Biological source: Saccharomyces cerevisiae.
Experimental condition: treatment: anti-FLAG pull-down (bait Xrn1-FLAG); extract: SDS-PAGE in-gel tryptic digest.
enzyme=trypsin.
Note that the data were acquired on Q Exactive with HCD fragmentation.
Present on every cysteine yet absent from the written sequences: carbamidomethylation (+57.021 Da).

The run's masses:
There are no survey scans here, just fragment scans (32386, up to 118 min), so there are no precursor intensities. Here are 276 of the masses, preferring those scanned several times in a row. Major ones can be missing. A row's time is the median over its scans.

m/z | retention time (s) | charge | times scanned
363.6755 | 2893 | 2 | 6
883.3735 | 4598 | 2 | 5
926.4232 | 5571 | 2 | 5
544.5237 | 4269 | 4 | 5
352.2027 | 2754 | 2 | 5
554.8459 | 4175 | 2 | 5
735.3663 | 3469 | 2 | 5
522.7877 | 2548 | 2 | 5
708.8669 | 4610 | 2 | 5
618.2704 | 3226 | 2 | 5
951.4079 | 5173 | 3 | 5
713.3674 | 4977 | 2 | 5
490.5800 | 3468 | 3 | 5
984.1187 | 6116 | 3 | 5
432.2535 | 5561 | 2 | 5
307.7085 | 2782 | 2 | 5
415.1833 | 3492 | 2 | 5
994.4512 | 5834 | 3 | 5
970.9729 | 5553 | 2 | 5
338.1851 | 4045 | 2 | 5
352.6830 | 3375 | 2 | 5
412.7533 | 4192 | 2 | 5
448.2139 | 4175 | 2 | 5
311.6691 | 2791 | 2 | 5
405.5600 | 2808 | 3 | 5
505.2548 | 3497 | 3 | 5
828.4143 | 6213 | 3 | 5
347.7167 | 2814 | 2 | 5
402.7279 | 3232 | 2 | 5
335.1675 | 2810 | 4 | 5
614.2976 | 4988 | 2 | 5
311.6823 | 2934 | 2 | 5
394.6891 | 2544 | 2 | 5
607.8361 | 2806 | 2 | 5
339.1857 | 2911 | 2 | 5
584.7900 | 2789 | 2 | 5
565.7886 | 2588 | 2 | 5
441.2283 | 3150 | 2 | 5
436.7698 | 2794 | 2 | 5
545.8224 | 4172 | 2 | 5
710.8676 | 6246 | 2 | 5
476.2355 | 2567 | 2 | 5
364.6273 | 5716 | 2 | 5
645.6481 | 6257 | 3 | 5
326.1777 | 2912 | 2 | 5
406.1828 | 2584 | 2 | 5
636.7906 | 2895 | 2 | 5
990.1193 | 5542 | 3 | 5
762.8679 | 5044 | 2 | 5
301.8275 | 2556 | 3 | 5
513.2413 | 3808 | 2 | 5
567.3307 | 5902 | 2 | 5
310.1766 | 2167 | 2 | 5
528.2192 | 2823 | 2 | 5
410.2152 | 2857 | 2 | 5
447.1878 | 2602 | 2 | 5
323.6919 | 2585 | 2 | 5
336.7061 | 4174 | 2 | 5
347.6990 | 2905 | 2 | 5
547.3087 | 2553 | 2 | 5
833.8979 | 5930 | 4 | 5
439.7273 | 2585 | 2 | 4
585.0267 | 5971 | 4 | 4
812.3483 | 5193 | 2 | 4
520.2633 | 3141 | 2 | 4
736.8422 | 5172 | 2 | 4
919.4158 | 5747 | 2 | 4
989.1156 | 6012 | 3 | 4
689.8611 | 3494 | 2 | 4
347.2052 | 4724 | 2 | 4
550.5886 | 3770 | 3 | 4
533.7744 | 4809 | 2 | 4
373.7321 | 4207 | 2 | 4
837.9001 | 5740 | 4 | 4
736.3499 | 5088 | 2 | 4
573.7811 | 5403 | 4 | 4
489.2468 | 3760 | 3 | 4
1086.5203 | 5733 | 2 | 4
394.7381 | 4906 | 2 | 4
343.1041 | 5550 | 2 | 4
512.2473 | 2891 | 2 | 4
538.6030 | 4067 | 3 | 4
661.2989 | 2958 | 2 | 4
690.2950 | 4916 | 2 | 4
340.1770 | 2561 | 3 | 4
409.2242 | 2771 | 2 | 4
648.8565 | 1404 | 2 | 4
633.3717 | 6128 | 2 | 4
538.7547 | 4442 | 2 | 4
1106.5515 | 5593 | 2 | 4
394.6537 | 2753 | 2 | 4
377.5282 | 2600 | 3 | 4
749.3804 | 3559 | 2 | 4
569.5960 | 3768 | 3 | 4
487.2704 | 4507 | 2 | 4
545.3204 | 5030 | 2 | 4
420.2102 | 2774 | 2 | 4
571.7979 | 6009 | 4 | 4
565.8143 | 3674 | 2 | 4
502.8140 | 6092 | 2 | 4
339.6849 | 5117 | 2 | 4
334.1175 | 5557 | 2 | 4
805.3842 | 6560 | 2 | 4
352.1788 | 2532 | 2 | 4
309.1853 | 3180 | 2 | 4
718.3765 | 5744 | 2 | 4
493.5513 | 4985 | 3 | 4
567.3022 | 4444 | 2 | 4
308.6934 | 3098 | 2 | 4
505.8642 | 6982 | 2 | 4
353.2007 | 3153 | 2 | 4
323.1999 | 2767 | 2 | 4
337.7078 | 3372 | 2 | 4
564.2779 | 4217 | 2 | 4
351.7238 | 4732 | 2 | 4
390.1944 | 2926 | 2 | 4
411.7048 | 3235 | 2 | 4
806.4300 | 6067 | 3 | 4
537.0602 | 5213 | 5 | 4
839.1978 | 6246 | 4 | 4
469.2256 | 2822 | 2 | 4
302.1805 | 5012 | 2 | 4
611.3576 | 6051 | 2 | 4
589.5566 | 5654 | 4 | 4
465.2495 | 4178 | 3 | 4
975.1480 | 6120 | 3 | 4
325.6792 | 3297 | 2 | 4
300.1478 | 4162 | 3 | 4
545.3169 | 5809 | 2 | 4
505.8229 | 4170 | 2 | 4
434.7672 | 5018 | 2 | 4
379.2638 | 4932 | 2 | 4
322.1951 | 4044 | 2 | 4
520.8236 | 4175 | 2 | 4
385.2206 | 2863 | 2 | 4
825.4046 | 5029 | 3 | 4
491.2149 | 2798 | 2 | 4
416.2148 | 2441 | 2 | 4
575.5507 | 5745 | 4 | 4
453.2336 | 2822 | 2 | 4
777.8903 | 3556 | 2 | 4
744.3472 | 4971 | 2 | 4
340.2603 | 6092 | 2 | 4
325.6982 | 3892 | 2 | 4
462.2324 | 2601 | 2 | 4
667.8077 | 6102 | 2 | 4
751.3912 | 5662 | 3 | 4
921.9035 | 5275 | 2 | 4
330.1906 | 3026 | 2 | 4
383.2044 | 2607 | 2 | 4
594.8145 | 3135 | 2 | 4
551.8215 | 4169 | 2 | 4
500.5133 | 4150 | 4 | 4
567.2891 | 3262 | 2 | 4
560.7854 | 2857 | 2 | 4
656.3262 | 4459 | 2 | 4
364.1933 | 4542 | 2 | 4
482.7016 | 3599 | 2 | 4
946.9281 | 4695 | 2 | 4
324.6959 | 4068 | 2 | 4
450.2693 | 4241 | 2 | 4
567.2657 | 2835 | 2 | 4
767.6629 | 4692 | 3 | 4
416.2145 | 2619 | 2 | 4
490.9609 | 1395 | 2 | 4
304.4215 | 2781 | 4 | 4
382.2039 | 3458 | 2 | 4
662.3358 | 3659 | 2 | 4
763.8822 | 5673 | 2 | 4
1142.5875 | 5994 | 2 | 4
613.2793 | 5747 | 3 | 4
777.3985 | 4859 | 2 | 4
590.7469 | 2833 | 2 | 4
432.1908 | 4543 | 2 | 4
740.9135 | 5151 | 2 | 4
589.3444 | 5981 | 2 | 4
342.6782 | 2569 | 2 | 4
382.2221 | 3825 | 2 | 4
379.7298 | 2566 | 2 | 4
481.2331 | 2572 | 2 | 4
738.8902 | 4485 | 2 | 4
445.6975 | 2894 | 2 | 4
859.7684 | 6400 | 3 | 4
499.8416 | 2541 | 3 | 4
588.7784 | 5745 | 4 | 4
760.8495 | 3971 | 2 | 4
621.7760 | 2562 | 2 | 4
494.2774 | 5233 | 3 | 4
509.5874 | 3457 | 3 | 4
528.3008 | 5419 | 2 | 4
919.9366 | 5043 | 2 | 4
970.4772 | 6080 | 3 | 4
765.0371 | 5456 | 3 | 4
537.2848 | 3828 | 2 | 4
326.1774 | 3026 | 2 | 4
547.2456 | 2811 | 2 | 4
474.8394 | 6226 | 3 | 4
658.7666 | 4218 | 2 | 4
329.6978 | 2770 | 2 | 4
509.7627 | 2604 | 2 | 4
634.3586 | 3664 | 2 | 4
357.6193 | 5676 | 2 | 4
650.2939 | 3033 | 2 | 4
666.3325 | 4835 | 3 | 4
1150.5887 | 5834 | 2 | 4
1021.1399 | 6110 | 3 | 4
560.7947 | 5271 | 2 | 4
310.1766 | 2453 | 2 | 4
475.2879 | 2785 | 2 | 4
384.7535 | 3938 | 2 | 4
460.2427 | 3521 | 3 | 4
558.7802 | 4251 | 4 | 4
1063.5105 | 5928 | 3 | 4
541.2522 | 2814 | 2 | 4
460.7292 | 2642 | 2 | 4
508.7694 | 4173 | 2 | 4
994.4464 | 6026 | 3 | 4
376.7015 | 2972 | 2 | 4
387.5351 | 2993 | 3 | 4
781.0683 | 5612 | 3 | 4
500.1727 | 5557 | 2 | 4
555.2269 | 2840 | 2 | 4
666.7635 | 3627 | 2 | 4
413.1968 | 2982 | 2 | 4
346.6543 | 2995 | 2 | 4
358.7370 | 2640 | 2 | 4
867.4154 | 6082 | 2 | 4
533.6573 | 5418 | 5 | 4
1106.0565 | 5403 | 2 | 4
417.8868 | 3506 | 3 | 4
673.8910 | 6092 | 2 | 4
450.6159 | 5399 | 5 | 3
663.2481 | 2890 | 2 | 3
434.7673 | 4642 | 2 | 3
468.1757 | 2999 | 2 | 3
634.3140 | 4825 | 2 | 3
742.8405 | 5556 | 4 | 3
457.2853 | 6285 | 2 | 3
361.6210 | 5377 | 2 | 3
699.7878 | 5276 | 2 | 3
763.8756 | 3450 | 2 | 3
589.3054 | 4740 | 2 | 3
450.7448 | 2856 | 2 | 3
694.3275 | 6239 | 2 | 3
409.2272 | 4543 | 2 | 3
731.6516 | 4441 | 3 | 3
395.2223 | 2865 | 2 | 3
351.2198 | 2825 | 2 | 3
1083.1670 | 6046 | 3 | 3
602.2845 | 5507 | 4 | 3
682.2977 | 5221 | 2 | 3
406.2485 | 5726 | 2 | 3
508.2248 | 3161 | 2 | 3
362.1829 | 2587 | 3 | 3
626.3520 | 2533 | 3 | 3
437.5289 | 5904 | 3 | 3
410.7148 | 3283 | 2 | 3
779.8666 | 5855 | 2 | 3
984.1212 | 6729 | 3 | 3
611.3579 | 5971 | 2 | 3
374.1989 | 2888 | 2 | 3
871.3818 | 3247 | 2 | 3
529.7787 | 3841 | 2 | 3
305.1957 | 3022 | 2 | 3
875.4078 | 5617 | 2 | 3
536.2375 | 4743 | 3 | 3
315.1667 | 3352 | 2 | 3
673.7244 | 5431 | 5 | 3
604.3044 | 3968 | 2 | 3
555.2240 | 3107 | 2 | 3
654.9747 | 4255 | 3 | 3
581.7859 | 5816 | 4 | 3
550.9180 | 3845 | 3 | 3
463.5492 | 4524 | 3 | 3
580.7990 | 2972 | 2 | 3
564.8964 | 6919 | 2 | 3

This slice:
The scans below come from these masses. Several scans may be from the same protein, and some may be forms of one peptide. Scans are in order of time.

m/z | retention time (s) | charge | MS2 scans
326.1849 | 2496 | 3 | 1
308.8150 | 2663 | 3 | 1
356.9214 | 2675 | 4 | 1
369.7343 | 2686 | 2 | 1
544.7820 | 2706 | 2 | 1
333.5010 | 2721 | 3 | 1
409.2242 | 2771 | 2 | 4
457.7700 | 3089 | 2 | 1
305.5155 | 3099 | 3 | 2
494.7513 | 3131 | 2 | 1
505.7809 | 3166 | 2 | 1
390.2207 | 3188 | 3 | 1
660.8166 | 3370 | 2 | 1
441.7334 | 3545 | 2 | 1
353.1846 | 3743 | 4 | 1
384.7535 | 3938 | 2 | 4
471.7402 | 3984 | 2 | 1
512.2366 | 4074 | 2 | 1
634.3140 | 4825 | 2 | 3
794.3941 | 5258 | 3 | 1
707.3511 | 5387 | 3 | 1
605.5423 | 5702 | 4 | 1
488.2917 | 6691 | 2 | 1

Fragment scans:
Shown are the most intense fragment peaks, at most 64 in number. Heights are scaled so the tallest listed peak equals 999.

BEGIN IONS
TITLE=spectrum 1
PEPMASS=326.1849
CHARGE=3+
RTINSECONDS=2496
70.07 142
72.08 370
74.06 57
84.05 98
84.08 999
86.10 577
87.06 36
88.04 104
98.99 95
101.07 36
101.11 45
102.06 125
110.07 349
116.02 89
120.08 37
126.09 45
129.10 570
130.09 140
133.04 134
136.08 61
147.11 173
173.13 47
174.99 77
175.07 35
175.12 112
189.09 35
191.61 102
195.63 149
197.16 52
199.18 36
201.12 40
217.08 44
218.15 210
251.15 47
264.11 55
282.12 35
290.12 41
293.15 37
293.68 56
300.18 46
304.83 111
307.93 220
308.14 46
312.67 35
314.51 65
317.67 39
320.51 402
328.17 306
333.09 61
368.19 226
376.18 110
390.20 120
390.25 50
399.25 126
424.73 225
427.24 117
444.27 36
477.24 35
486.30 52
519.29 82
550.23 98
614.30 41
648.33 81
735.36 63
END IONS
Identified fragments:
84.08,immonium K-NH3
86.10,immonium L/I
320.51,precursor-NH3³⁺
368.19,y6²⁺
424.73,y7²⁺
195.63,y3²⁺
102.06,immonium E
175.12,y1
84.05,immonium E-H2O
519.29,y4
735.36,y6
390.25,y3
251.15,y4-H2O²⁺
101.11,a1
Likeliest peptide: KLSEESKR
Probability correct: 0.99

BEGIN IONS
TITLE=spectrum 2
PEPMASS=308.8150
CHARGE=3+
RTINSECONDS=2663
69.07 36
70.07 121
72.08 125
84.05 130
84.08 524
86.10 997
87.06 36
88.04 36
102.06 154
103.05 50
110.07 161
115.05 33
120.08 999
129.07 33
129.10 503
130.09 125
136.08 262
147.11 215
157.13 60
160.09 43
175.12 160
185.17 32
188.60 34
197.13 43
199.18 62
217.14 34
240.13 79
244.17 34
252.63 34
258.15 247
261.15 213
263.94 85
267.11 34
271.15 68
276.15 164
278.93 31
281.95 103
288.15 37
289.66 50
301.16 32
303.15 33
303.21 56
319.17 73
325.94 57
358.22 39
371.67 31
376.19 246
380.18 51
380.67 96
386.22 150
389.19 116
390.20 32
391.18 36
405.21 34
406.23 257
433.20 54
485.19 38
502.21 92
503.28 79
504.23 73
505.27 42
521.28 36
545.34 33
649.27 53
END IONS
Identified fragments:
120.08,immonium F
84.08,immonium K-NH3
129.10,y1-H2O
258.15,y2-H2O
147.11,y1
276.15,y2
102.06,immonium E
84.05,immonium E-H2O
130.09,y1-NH3
389.19,y6²⁺
380.67,y6-NH3²⁺
502.21,y4-H2O
649.27,b5
380.18,y6-H2O²⁺
88.04,immonium D
391.18,y3
405.21,b3
Likeliest peptide: FKEEDEK
Probability correct: 0.98

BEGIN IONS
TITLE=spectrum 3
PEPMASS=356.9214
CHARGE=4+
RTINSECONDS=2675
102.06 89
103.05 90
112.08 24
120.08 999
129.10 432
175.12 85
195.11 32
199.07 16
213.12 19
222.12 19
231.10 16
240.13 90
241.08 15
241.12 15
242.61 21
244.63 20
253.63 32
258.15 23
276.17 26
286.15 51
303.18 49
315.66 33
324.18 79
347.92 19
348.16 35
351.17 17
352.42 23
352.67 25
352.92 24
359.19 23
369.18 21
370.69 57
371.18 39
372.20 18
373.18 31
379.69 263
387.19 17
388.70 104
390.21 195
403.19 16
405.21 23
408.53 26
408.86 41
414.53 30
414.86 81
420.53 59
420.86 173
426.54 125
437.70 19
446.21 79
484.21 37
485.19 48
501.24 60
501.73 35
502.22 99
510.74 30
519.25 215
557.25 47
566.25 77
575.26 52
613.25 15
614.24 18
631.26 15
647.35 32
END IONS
Identified fragments:
120.08,immonium F
379.69,y6-H2O²⁺
519.25,y4
390.21,y3
426.54,y10³⁺
388.70,y6²⁺
240.13,internal KE-H2O
102.06,immonium E
175.12,y1
324.18,y5²⁺
446.21,y7²⁺
566.25,y9-H2O²⁺
501.24,y4-H2O
575.26,y9²⁺
286.15,y2-NH3
303.18,y2
501.73,y8-H2O²⁺
315.66,y5-NH3²⁺
647.35,y5
373.18,y3-NH3
510.74,y8²⁺
276.17,b2
352.67,precursor-NH3⁴⁺
352.92,precursor-NH3⁴⁺ 13C
405.21,b3
352.42,precursor-H2O⁴⁺
258.15,internal KE
437.70,y7-NH3²⁺
372.20,y3-H2O
Likeliest peptide: FKEEDEKESQR
Probability correct: 0.99

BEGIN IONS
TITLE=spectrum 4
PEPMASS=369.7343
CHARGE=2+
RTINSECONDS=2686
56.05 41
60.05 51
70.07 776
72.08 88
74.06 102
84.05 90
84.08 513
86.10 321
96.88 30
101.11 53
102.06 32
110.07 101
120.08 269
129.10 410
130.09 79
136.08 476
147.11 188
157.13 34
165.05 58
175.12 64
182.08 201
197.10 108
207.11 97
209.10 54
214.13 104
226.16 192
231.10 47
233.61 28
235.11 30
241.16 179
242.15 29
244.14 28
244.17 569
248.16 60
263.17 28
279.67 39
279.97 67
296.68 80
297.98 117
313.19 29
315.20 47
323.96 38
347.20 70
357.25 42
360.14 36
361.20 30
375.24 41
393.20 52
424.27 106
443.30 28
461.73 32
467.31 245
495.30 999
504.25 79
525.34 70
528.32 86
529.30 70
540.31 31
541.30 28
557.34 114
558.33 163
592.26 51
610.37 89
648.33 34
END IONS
Identified fragments:
495.30,b5
70.07,immonium P
244.17,y2
84.08,immonium K-NH3
129.10,y1-H2O
86.10,immonium L/I
467.31,a5
226.16,y2-H2O
147.11,y1
197.10,b2-NH3
424.27,b4
214.13,b2
296.68,b6²⁺
130.09,y1-NH3
525.34,y5
248.16,b5²⁺
101.11,immonium K
315.20,y3
263.17,y5²⁺
Likeliest peptide: GRPLAPK
Probability correct: 0.95

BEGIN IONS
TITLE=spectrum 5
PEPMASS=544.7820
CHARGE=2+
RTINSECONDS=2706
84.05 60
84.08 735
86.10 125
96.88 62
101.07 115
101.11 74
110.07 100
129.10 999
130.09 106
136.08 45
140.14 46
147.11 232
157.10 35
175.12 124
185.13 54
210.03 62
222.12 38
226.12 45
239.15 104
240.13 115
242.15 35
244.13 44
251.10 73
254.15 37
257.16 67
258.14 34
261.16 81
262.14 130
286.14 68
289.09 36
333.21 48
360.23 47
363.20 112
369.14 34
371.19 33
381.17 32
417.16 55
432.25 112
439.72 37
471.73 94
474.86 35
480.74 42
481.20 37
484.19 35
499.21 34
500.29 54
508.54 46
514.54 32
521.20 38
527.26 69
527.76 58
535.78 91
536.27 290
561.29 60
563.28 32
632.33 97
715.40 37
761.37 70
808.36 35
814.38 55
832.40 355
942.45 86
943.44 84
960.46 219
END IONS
Identified fragments:
129.10,y1-H2O
84.08,immonium K-NH3
832.40,y8
536.27,precursor-NH3²⁺
147.11,y1
960.46,y9
262.14,y2
86.10,immonium L/I
240.13,b2-NH3
101.07,immonium Q
432.25,y4
130.09,y1-NH3
239.15,b2-H2O
632.33,y6
471.73,b9²⁺
535.78,precursor-H2O²⁺
942.45,b9
943.44,y9-NH3
101.11,a1
761.37,y7
286.14,internal GLD
257.16,b2
84.05,immonium E-H2O
561.29,y5
244.13,y2-H2O
480.74,y9²⁺
371.19,internal AEGL
Likeliest peptide: KQAEAEGLDK
Probability correct: 0.99

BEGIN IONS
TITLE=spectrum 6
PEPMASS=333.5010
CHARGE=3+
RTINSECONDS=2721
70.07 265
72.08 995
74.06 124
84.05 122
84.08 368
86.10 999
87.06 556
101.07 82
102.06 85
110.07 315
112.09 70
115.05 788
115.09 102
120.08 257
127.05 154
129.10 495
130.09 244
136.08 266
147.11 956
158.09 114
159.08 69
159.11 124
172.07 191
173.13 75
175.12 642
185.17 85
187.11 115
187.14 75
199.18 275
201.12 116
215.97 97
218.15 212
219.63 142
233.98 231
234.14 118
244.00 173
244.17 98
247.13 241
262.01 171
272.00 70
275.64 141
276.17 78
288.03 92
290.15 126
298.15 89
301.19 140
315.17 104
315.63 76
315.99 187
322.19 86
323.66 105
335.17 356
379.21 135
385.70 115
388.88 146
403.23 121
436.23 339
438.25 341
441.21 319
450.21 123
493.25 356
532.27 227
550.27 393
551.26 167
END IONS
Identified fragments:
86.10,immonium L/I
72.08,immonium V
175.12,y1
335.17,y5²⁺
441.21,y7-H2O²⁺
110.07,immonium H
532.27,y4
290.15,y2
74.06,immonium T
450.21,y7²⁺
84.05,immonium E-H2O
403.23,y3
201.12,a2
385.70,y6²⁺
158.09,y1-NH3
102.06,immonium E
112.09,immonium R-NH3
Likeliest peptide: VETHEIDR
Probability correct: 0.99

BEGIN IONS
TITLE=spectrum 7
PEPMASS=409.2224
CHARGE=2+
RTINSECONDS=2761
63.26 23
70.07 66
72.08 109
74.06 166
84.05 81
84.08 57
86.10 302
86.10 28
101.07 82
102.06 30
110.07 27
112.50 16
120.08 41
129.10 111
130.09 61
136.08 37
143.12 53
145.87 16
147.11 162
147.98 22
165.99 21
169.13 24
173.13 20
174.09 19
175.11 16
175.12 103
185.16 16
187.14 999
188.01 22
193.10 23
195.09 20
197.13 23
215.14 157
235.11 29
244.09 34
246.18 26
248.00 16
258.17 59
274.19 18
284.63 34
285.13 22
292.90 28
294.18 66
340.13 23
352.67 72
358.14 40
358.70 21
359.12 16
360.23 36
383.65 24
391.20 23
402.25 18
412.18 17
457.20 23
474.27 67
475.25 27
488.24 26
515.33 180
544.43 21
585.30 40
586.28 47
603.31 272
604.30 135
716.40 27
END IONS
Identified fragments:
187.14,a2
86.10,immonium L/I
603.31,y5
74.06,a1
147.11,y1
215.14,b2
129.10,y1-H2O
72.08,immonium V
84.05,immonium E-H2O
474.27,y4
130.09,y1-NH3
84.08,immonium K-NH3
586.28,y5-NH3
585.30,y5-H2O
358.14,internal ENN
360.23,y3
244.09,internal EN
102.06,immonium E
716.40,y6
246.18,y2
457.20,internal ENNV
340.13,internal ENN-H2O
197.13,b2-H2O
358.70,y6²⁺
Likeliest peptide: TLENNVK
Probability correct: 0.90

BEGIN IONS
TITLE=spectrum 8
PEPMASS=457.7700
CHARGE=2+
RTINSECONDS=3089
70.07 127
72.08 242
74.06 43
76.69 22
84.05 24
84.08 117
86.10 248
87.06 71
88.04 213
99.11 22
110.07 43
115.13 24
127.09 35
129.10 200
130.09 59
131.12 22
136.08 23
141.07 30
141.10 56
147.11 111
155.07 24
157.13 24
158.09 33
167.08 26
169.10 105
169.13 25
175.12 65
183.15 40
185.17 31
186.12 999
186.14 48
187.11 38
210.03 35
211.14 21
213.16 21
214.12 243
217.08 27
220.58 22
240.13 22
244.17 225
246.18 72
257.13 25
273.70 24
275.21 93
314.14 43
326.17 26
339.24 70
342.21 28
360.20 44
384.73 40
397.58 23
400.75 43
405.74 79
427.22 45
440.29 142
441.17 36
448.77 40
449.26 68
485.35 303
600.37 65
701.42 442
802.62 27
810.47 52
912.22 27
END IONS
Identified fragments:
186.12,a2
701.42,y6
485.35,y4
86.10,immonium L/I
214.12,b2
72.08,immonium V
88.04,immonium D
129.10,y1-H2O
70.07,immonium P
84.08,immonium K-NH3
147.11,y1
275.21,y2
87.06,a1
339.24,internal PIK
449.26,precursor-NH3²⁺
600.37,y5
130.09,y1-NH3
427.22,internal TDPI
314.14,internal TDP
74.06,immonium T
400.75,y7²⁺
448.77,precursor-H2O²⁺
183.15,internal PI-CO
342.21,y6-H2O²⁺
217.08,internal TD
326.17,internal DPI
211.14,internal PI
Likeliest peptide: NVTDPIKK
Probability correct: 0.99

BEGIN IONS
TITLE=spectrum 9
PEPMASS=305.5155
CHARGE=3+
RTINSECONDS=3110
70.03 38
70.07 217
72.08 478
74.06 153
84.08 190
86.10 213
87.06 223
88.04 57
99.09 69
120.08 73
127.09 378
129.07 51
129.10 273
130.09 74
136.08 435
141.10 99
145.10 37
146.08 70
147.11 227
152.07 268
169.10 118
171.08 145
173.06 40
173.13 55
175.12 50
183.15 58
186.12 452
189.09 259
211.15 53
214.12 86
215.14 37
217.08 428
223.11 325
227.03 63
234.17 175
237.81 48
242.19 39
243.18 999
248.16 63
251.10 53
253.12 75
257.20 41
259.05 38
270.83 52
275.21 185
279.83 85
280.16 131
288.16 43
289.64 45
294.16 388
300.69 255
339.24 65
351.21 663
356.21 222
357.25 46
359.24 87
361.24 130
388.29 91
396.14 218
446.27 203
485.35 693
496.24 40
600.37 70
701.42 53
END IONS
Same neutral mass as scan 8, in a different charge state and at about the same time. Shared peaks include scan 8's b2, y1, y2, y4, y5 and y6.
Identified fragments:
243.18,y4²⁺
485.35,y4
351.21,y6²⁺
72.08,immonium V
186.12,a2
217.08,internal TD
129.10,y1-H2O
189.09,internal TD-CO
300.69,y5²⁺
147.11,y1
87.06,a1
70.07,immonium P
86.10,immonium L/I
84.08,immonium K-NH3
275.21,y2
74.06,y1²⁺
388.29,y3
214.12,b2
130.09,y1-NH3
600.37,y5
339.24,internal PIK
183.15,internal PI-CO
88.04,immonium D
211.15,internal PI
701.42,y6
257.20,y2-H2O
242.19,internal IK
Likeliest peptide: NVTDPIKK
Probability correct: 0.99

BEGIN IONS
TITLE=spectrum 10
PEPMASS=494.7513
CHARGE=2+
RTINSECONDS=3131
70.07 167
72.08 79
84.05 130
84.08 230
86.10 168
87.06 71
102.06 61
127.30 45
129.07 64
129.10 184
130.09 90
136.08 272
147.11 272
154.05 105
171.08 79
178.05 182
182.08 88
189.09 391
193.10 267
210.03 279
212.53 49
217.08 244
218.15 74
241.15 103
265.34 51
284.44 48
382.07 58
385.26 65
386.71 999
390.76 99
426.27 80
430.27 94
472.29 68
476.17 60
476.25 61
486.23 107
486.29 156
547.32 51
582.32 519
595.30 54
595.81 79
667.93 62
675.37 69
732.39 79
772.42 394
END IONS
Identified fragments:
386.71,y7²⁺
772.42,y7
189.09,a2
147.11,y1
217.08,b2
84.08,immonium K-NH3
129.10,y1-H2O
70.07,immonium P
84.05,immonium E-H2O
486.23,precursor-NH3²⁺
130.09,y1-NH3
72.08,immonium V
87.06,immonium N
675.37,y6
102.06,immonium E
Likeliest peptide: SEPENVSVK
Probability correct: 0.90

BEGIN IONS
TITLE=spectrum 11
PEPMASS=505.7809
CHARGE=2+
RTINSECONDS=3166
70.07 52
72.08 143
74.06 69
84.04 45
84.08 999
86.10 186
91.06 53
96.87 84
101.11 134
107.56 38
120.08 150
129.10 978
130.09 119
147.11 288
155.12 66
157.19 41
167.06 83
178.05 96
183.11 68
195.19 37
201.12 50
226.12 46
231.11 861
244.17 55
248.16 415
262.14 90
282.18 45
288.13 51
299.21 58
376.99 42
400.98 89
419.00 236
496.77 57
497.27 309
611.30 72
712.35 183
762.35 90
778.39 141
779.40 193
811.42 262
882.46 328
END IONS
Identified fragments:
84.08,immonium K-NH3
129.10,y1-H2O
882.46,y8
497.27,precursor-NH3²⁺
147.11,y1
811.42,y7
712.35,y6
120.08,immonium F
72.08,immonium V
101.11,a1
130.09,y1-NH3
262.14,y2
611.30,y5
74.06,immonium T
183.11,b2-NH3
299.21,b3
496.77,precursor-H2O²⁺
282.18,b3-NH3
Likeliest peptide: KAVTTTFDK
Probability correct: 0.99

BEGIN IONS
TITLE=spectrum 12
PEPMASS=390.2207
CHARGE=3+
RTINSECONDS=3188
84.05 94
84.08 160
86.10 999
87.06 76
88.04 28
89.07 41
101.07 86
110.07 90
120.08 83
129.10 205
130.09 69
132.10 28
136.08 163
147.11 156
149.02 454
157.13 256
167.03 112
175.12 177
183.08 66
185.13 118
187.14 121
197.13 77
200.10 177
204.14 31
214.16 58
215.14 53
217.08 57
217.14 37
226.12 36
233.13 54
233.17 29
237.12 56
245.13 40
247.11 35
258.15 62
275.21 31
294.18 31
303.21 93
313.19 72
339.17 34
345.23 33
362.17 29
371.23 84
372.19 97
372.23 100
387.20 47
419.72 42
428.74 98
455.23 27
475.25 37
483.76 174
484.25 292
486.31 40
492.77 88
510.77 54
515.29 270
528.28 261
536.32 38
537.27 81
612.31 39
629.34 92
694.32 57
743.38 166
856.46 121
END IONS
Identified fragments:
86.10,immonium L/I
484.25,y8-NH3²⁺
515.29,y4
528.28,y9²⁺
157.13,a2
129.10,y1-H2O
200.10,internal AQ
483.76,y8-H2O²⁺
743.38,y6
84.08,immonium K-NH3
147.11,y1
856.46,y7
185.13,b2
428.74,y7²⁺
372.19,y6²⁺
84.05,immonium Q-NH3
303.21,y2
629.34,y5
492.77,y8²⁺
101.07,immonium Q
87.06,immonium N
313.19,b3
130.09,y1-NH3
258.15,y4²⁺
612.31,y5-NH3
88.04,immonium D
Likeliest peptide: LAQLNNPDRK
Probability correct: 0.99

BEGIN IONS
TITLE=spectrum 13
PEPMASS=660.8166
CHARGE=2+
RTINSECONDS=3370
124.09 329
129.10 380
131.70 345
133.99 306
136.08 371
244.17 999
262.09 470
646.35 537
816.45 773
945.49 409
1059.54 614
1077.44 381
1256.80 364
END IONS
Identified fragments:
816.45,y8
1059.54,y10
646.35,y6
262.09,b2
945.49,y9
129.10,y1-H2O
Likeliest peptide: NM(+15.99)NEGLATNVNK
Probability correct: 0.90

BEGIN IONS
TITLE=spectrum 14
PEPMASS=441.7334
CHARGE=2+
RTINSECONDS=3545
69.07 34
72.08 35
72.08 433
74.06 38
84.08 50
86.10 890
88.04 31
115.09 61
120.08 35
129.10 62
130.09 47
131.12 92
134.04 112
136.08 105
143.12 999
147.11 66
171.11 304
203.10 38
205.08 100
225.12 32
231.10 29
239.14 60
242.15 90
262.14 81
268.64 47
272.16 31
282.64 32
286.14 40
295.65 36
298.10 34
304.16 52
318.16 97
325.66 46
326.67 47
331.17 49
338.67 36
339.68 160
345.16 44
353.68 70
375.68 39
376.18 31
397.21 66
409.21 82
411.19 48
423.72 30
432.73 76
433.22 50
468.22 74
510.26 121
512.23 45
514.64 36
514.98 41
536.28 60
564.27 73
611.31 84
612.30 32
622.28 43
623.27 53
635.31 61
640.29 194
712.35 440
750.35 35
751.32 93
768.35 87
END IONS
Compared with scan 11, the neutral mass is about 128.09 Da lighter. Shared peaks include that scan's y1, y2, y5 and y6. Moved by the same mass: scan 11's b3 to 171.11 (b2 here).
Identified fragments:
143.12,a2
712.35,y6
72.08,immonium V
171.11,b2
510.26,y4
611.31,y5
409.21,y3
262.14,y2
432.73,precursor-H2O²⁺
147.11,y1
397.21,y7-H2O²⁺
129.10,y1-H2O
84.08,immonium K-NH3
433.22,precursor-NH3²⁺
130.09,y1-NH3
203.10,internal TT
74.06,immonium T
120.08,immonium F
88.04,immonium D
272.16,b3
Likeliest peptide: AVTTTFDK
Probability correct: 0.99

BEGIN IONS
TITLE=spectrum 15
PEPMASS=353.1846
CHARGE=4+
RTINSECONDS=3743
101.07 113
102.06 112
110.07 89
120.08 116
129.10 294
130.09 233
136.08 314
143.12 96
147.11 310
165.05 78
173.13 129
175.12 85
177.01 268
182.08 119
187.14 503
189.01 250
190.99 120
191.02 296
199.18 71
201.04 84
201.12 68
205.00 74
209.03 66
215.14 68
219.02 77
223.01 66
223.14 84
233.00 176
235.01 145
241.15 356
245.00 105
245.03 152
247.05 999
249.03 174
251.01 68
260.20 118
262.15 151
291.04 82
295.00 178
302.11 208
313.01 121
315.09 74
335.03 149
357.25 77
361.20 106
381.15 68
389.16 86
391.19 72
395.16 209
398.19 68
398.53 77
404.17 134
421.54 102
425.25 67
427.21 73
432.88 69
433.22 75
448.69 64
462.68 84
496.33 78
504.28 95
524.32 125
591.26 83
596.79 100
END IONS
Identified fragments:
187.14,y3²⁺
136.08,immonium Y
147.11,y1
129.10,y1-H2O
130.09,y1-NH3
260.20,y2
101.07,immonium Q
102.06,immonium E
110.07,immonium H
591.26,b5-H2O
433.22,y10³⁺ 13C
432.88,y10³⁺
Likeliest peptide: LNEHDHQYLIK
Probability correct: 0.90

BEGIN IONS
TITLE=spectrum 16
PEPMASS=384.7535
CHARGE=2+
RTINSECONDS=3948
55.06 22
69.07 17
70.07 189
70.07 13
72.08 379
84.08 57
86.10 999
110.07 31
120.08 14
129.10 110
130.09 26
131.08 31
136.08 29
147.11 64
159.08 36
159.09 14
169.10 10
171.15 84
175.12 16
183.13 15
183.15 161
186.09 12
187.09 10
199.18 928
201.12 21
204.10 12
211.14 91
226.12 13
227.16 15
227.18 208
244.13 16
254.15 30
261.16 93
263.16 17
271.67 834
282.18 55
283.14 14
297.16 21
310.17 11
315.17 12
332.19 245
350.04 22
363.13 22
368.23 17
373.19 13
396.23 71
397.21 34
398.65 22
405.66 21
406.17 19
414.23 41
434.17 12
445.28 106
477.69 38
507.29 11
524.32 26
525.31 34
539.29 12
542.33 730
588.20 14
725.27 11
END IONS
Identified fragments:
86.10,immonium L/I
199.18,a2
271.67,y5²⁺
542.33,y5
332.19,y3
227.18,b2
70.07,immonium P
183.15,internal IP-CO
129.10,y1-H2O
445.28,y4
261.16,y2
211.14,internal IP
396.23,internal PIAN
147.11,y1
84.08,immonium K-NH3
282.18,internal PIA
525.31,y5-NH3
130.09,y1-NH3
263.16,y5-NH3²⁺
244.13,y2-NH3
315.17,y3-NH3
186.09,internal AN
Likeliest peptide: LIPIANK
Probability correct: 0.99

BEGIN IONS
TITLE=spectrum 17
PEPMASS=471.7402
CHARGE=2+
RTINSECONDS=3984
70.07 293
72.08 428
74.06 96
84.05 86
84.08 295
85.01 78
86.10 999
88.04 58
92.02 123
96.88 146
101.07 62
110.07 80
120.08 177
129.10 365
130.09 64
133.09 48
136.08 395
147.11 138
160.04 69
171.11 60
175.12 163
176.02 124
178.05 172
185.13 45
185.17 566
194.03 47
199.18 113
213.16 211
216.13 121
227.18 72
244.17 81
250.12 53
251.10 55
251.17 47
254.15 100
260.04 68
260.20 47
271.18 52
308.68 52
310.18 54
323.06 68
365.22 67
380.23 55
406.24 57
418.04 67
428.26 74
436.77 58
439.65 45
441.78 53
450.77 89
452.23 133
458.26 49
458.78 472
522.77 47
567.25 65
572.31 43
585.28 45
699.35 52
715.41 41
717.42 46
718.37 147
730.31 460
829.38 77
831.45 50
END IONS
Identified fragments:
86.10,immonium L/I
185.17,a2
730.31,y5
72.08,immonium V
136.08,immonium Y
213.16,b2
175.12,y1
452.23,y3
829.38,y6
567.25,y4
88.04,immonium D
Likeliest peptide: LVYDYNR
Probability correct: 0.99

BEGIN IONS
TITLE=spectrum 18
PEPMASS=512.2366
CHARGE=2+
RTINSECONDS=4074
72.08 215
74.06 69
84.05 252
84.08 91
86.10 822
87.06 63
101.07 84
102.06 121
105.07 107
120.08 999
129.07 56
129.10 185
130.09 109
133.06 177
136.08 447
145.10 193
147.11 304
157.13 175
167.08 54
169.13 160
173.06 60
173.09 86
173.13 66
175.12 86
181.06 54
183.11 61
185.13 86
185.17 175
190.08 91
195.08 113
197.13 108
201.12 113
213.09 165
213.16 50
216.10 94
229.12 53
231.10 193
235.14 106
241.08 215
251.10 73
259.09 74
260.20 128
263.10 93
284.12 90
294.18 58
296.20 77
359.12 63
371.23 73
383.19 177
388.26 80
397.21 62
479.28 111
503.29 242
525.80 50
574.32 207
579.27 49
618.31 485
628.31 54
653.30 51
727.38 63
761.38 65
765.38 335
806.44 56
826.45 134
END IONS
Identified fragments:
120.08,immonium F
86.10,immonium L/I
618.31,y5
765.38,y6
147.11,y1
84.05,immonium E-H2O
503.29,y4
241.08,b2-H2O
231.10,a2
129.10,y1-H2O
383.19,y6²⁺
260.20,y2
102.06,a1
130.09,y1-NH3
263.10,internal FD
84.08,immonium K-NH3
101.07,immonium Q
388.26,y3
259.09,b2
371.23,y3-NH3
359.12,internal DDQ
Likeliest peptide: EEFDDQLK
Probability correct: 0.99

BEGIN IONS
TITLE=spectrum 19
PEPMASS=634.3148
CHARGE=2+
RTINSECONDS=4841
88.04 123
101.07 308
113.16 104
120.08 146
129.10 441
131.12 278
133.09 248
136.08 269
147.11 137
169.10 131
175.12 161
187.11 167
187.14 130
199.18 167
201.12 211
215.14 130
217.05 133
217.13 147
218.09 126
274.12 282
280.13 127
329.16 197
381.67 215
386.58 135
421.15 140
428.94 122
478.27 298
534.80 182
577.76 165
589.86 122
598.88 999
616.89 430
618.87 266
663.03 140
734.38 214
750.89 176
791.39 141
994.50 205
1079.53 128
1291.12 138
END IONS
Identified fragments:
129.10,y1-H2O
478.27,y4
274.12,b2
734.38,y7
994.50,y9
577.76,y10²⁺
120.08,immonium F
147.11,y1
Likeliest peptide: ICLM(+15.99)ANAPFSK
Probability correct: 0.99

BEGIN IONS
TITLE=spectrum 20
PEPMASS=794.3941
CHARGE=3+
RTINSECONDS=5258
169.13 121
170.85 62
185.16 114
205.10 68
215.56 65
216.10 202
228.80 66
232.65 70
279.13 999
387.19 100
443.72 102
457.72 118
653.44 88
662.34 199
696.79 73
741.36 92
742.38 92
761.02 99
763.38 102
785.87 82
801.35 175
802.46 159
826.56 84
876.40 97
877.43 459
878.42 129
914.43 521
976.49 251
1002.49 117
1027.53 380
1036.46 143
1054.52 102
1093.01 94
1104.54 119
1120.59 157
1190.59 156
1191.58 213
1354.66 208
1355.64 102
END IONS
Identified fragments:
914.43,b8
877.43,y8
1027.53,b9
976.49,y9
1191.58,y11
1354.66,y12
216.10,internal TN
662.34,y6
801.35,b7
1190.59,b10
1104.54,y10
457.72,b8²⁺
763.38,y7
387.19,y3-H2O
Likeliest peptide: GDLHYTNIIYSQVNTSAVEEK
Probability correct: 0.90

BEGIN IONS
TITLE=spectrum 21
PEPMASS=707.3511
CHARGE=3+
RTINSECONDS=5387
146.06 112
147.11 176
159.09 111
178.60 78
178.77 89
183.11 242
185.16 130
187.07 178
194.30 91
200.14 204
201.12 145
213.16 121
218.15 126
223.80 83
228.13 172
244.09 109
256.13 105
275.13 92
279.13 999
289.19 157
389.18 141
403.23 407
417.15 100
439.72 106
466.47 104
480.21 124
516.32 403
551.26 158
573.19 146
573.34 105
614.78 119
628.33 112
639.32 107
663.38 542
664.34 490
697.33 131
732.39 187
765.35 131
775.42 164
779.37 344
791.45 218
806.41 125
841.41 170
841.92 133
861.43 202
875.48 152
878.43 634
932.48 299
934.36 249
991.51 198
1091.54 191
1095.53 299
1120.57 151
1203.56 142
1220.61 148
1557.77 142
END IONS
Identified fragments: none made
Likeliest peptide: unknown

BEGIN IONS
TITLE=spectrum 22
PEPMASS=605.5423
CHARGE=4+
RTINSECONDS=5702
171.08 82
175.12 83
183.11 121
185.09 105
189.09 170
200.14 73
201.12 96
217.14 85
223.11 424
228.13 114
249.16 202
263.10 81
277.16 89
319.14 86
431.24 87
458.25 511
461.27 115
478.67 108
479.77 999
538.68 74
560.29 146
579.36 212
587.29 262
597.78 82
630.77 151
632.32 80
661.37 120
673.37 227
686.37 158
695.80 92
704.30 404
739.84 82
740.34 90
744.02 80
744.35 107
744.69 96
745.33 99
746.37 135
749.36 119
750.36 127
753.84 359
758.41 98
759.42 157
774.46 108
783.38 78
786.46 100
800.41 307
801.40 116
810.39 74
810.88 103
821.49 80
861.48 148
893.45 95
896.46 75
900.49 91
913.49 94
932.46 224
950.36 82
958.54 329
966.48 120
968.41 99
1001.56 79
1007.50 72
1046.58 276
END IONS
Identified fragments:
458.25,y3
704.30,b12²⁺
753.84,b13²⁺
800.41,y6
587.29,y4
686.37,y5
630.77,b11²⁺
745.33,b13-NH3²⁺
913.49,y7
695.80,b12-NH3²⁺
175.12,y1
171.08,b3-H2O²⁺
783.38,y6-NH3
896.46,y7-NH3
810.39,b14²⁺
Likeliest peptide: KDDQGKDQETDFVLNVEPWR
Probability correct: 0.90

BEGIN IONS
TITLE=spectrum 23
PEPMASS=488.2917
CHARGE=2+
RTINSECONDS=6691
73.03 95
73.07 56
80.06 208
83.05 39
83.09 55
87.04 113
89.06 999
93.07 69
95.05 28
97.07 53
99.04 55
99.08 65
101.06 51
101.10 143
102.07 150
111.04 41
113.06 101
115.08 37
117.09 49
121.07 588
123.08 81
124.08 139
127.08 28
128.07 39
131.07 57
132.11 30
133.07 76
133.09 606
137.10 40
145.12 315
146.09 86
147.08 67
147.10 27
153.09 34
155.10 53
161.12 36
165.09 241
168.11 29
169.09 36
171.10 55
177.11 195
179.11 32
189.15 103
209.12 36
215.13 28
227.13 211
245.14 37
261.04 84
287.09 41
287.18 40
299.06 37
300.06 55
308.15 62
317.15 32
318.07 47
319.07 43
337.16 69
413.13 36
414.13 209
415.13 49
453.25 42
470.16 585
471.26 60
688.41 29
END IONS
Identified fragments: none made
Likeliest peptide: not identified

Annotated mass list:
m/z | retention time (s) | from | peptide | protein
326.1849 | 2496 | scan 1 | KLSEESKR | RVS167
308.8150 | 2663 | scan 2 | FKEEDEK | SSA2 (or a close relative)
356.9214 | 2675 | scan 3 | FKEEDEKESQR | SSA2 (or a close relative)
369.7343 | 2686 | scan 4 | GRPLAPK | LEU1
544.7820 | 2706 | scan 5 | KQAEAEGLDK | LEU1
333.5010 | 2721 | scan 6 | VETHEIDR | DPH2
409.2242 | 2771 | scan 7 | TLENNVK | LEU1
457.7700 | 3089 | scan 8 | NVTDPIKK | LEU1
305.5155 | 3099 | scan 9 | NVTDPIKK | LEU1
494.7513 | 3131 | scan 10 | SEPENVSVK | MRI1
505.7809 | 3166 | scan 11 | KAVTTTFDK | LEU1
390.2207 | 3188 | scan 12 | LAQLNNPDRK | TRP2
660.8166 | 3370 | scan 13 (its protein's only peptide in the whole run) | NM(+15.99)NEGLATNVNK | NIC96 (rests on one peptide)
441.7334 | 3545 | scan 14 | AVTTTFDK | LEU1
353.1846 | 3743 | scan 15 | LNEHDHQYLIK | EMC1
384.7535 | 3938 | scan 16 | LIPIANK | LEU1
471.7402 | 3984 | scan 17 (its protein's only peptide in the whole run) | LVYDYNR | GPT2 (rests on one peptide)
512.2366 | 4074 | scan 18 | EEFDDQLK | SSA2
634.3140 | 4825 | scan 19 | ICLM(+15.99)ANAPFSK | DPH2
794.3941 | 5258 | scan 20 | GDLHYTNIIYSQVNTSAVEEK | DPH2
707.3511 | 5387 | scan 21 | unassigned | -
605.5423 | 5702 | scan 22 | KDDQGKDQETDFVLNVEPWR | LEU1
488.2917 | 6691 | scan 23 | unassigned | -

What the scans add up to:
- Scans 2, 3 and 18: 3 peptides of Heat shock protein SSA2 (SSA2, P10592). These scans cover residues 522-532 and 585-592 of its 639 residues. 2 of the peptides could also come from a close relative.
- Scans 4, 5, 7, 8, 9, 11, 14, 16 and 22: 8 peptides of 3-isopropylmalate dehydratase (LEU1, P07264). These scans cover residues 98-104, 258-264, 322-329, 398-407, 594-613, 678-684 and 766-774 of its 779 residues.
- Scans 6, 19 and 20: 3 peptides of 2-(3-amino-3-carboxypropyl)histidine synthase subunit 2 (DPH2, P32461). These scans cover residues 19-26, 166-176 and 187-207 of its 534 residues.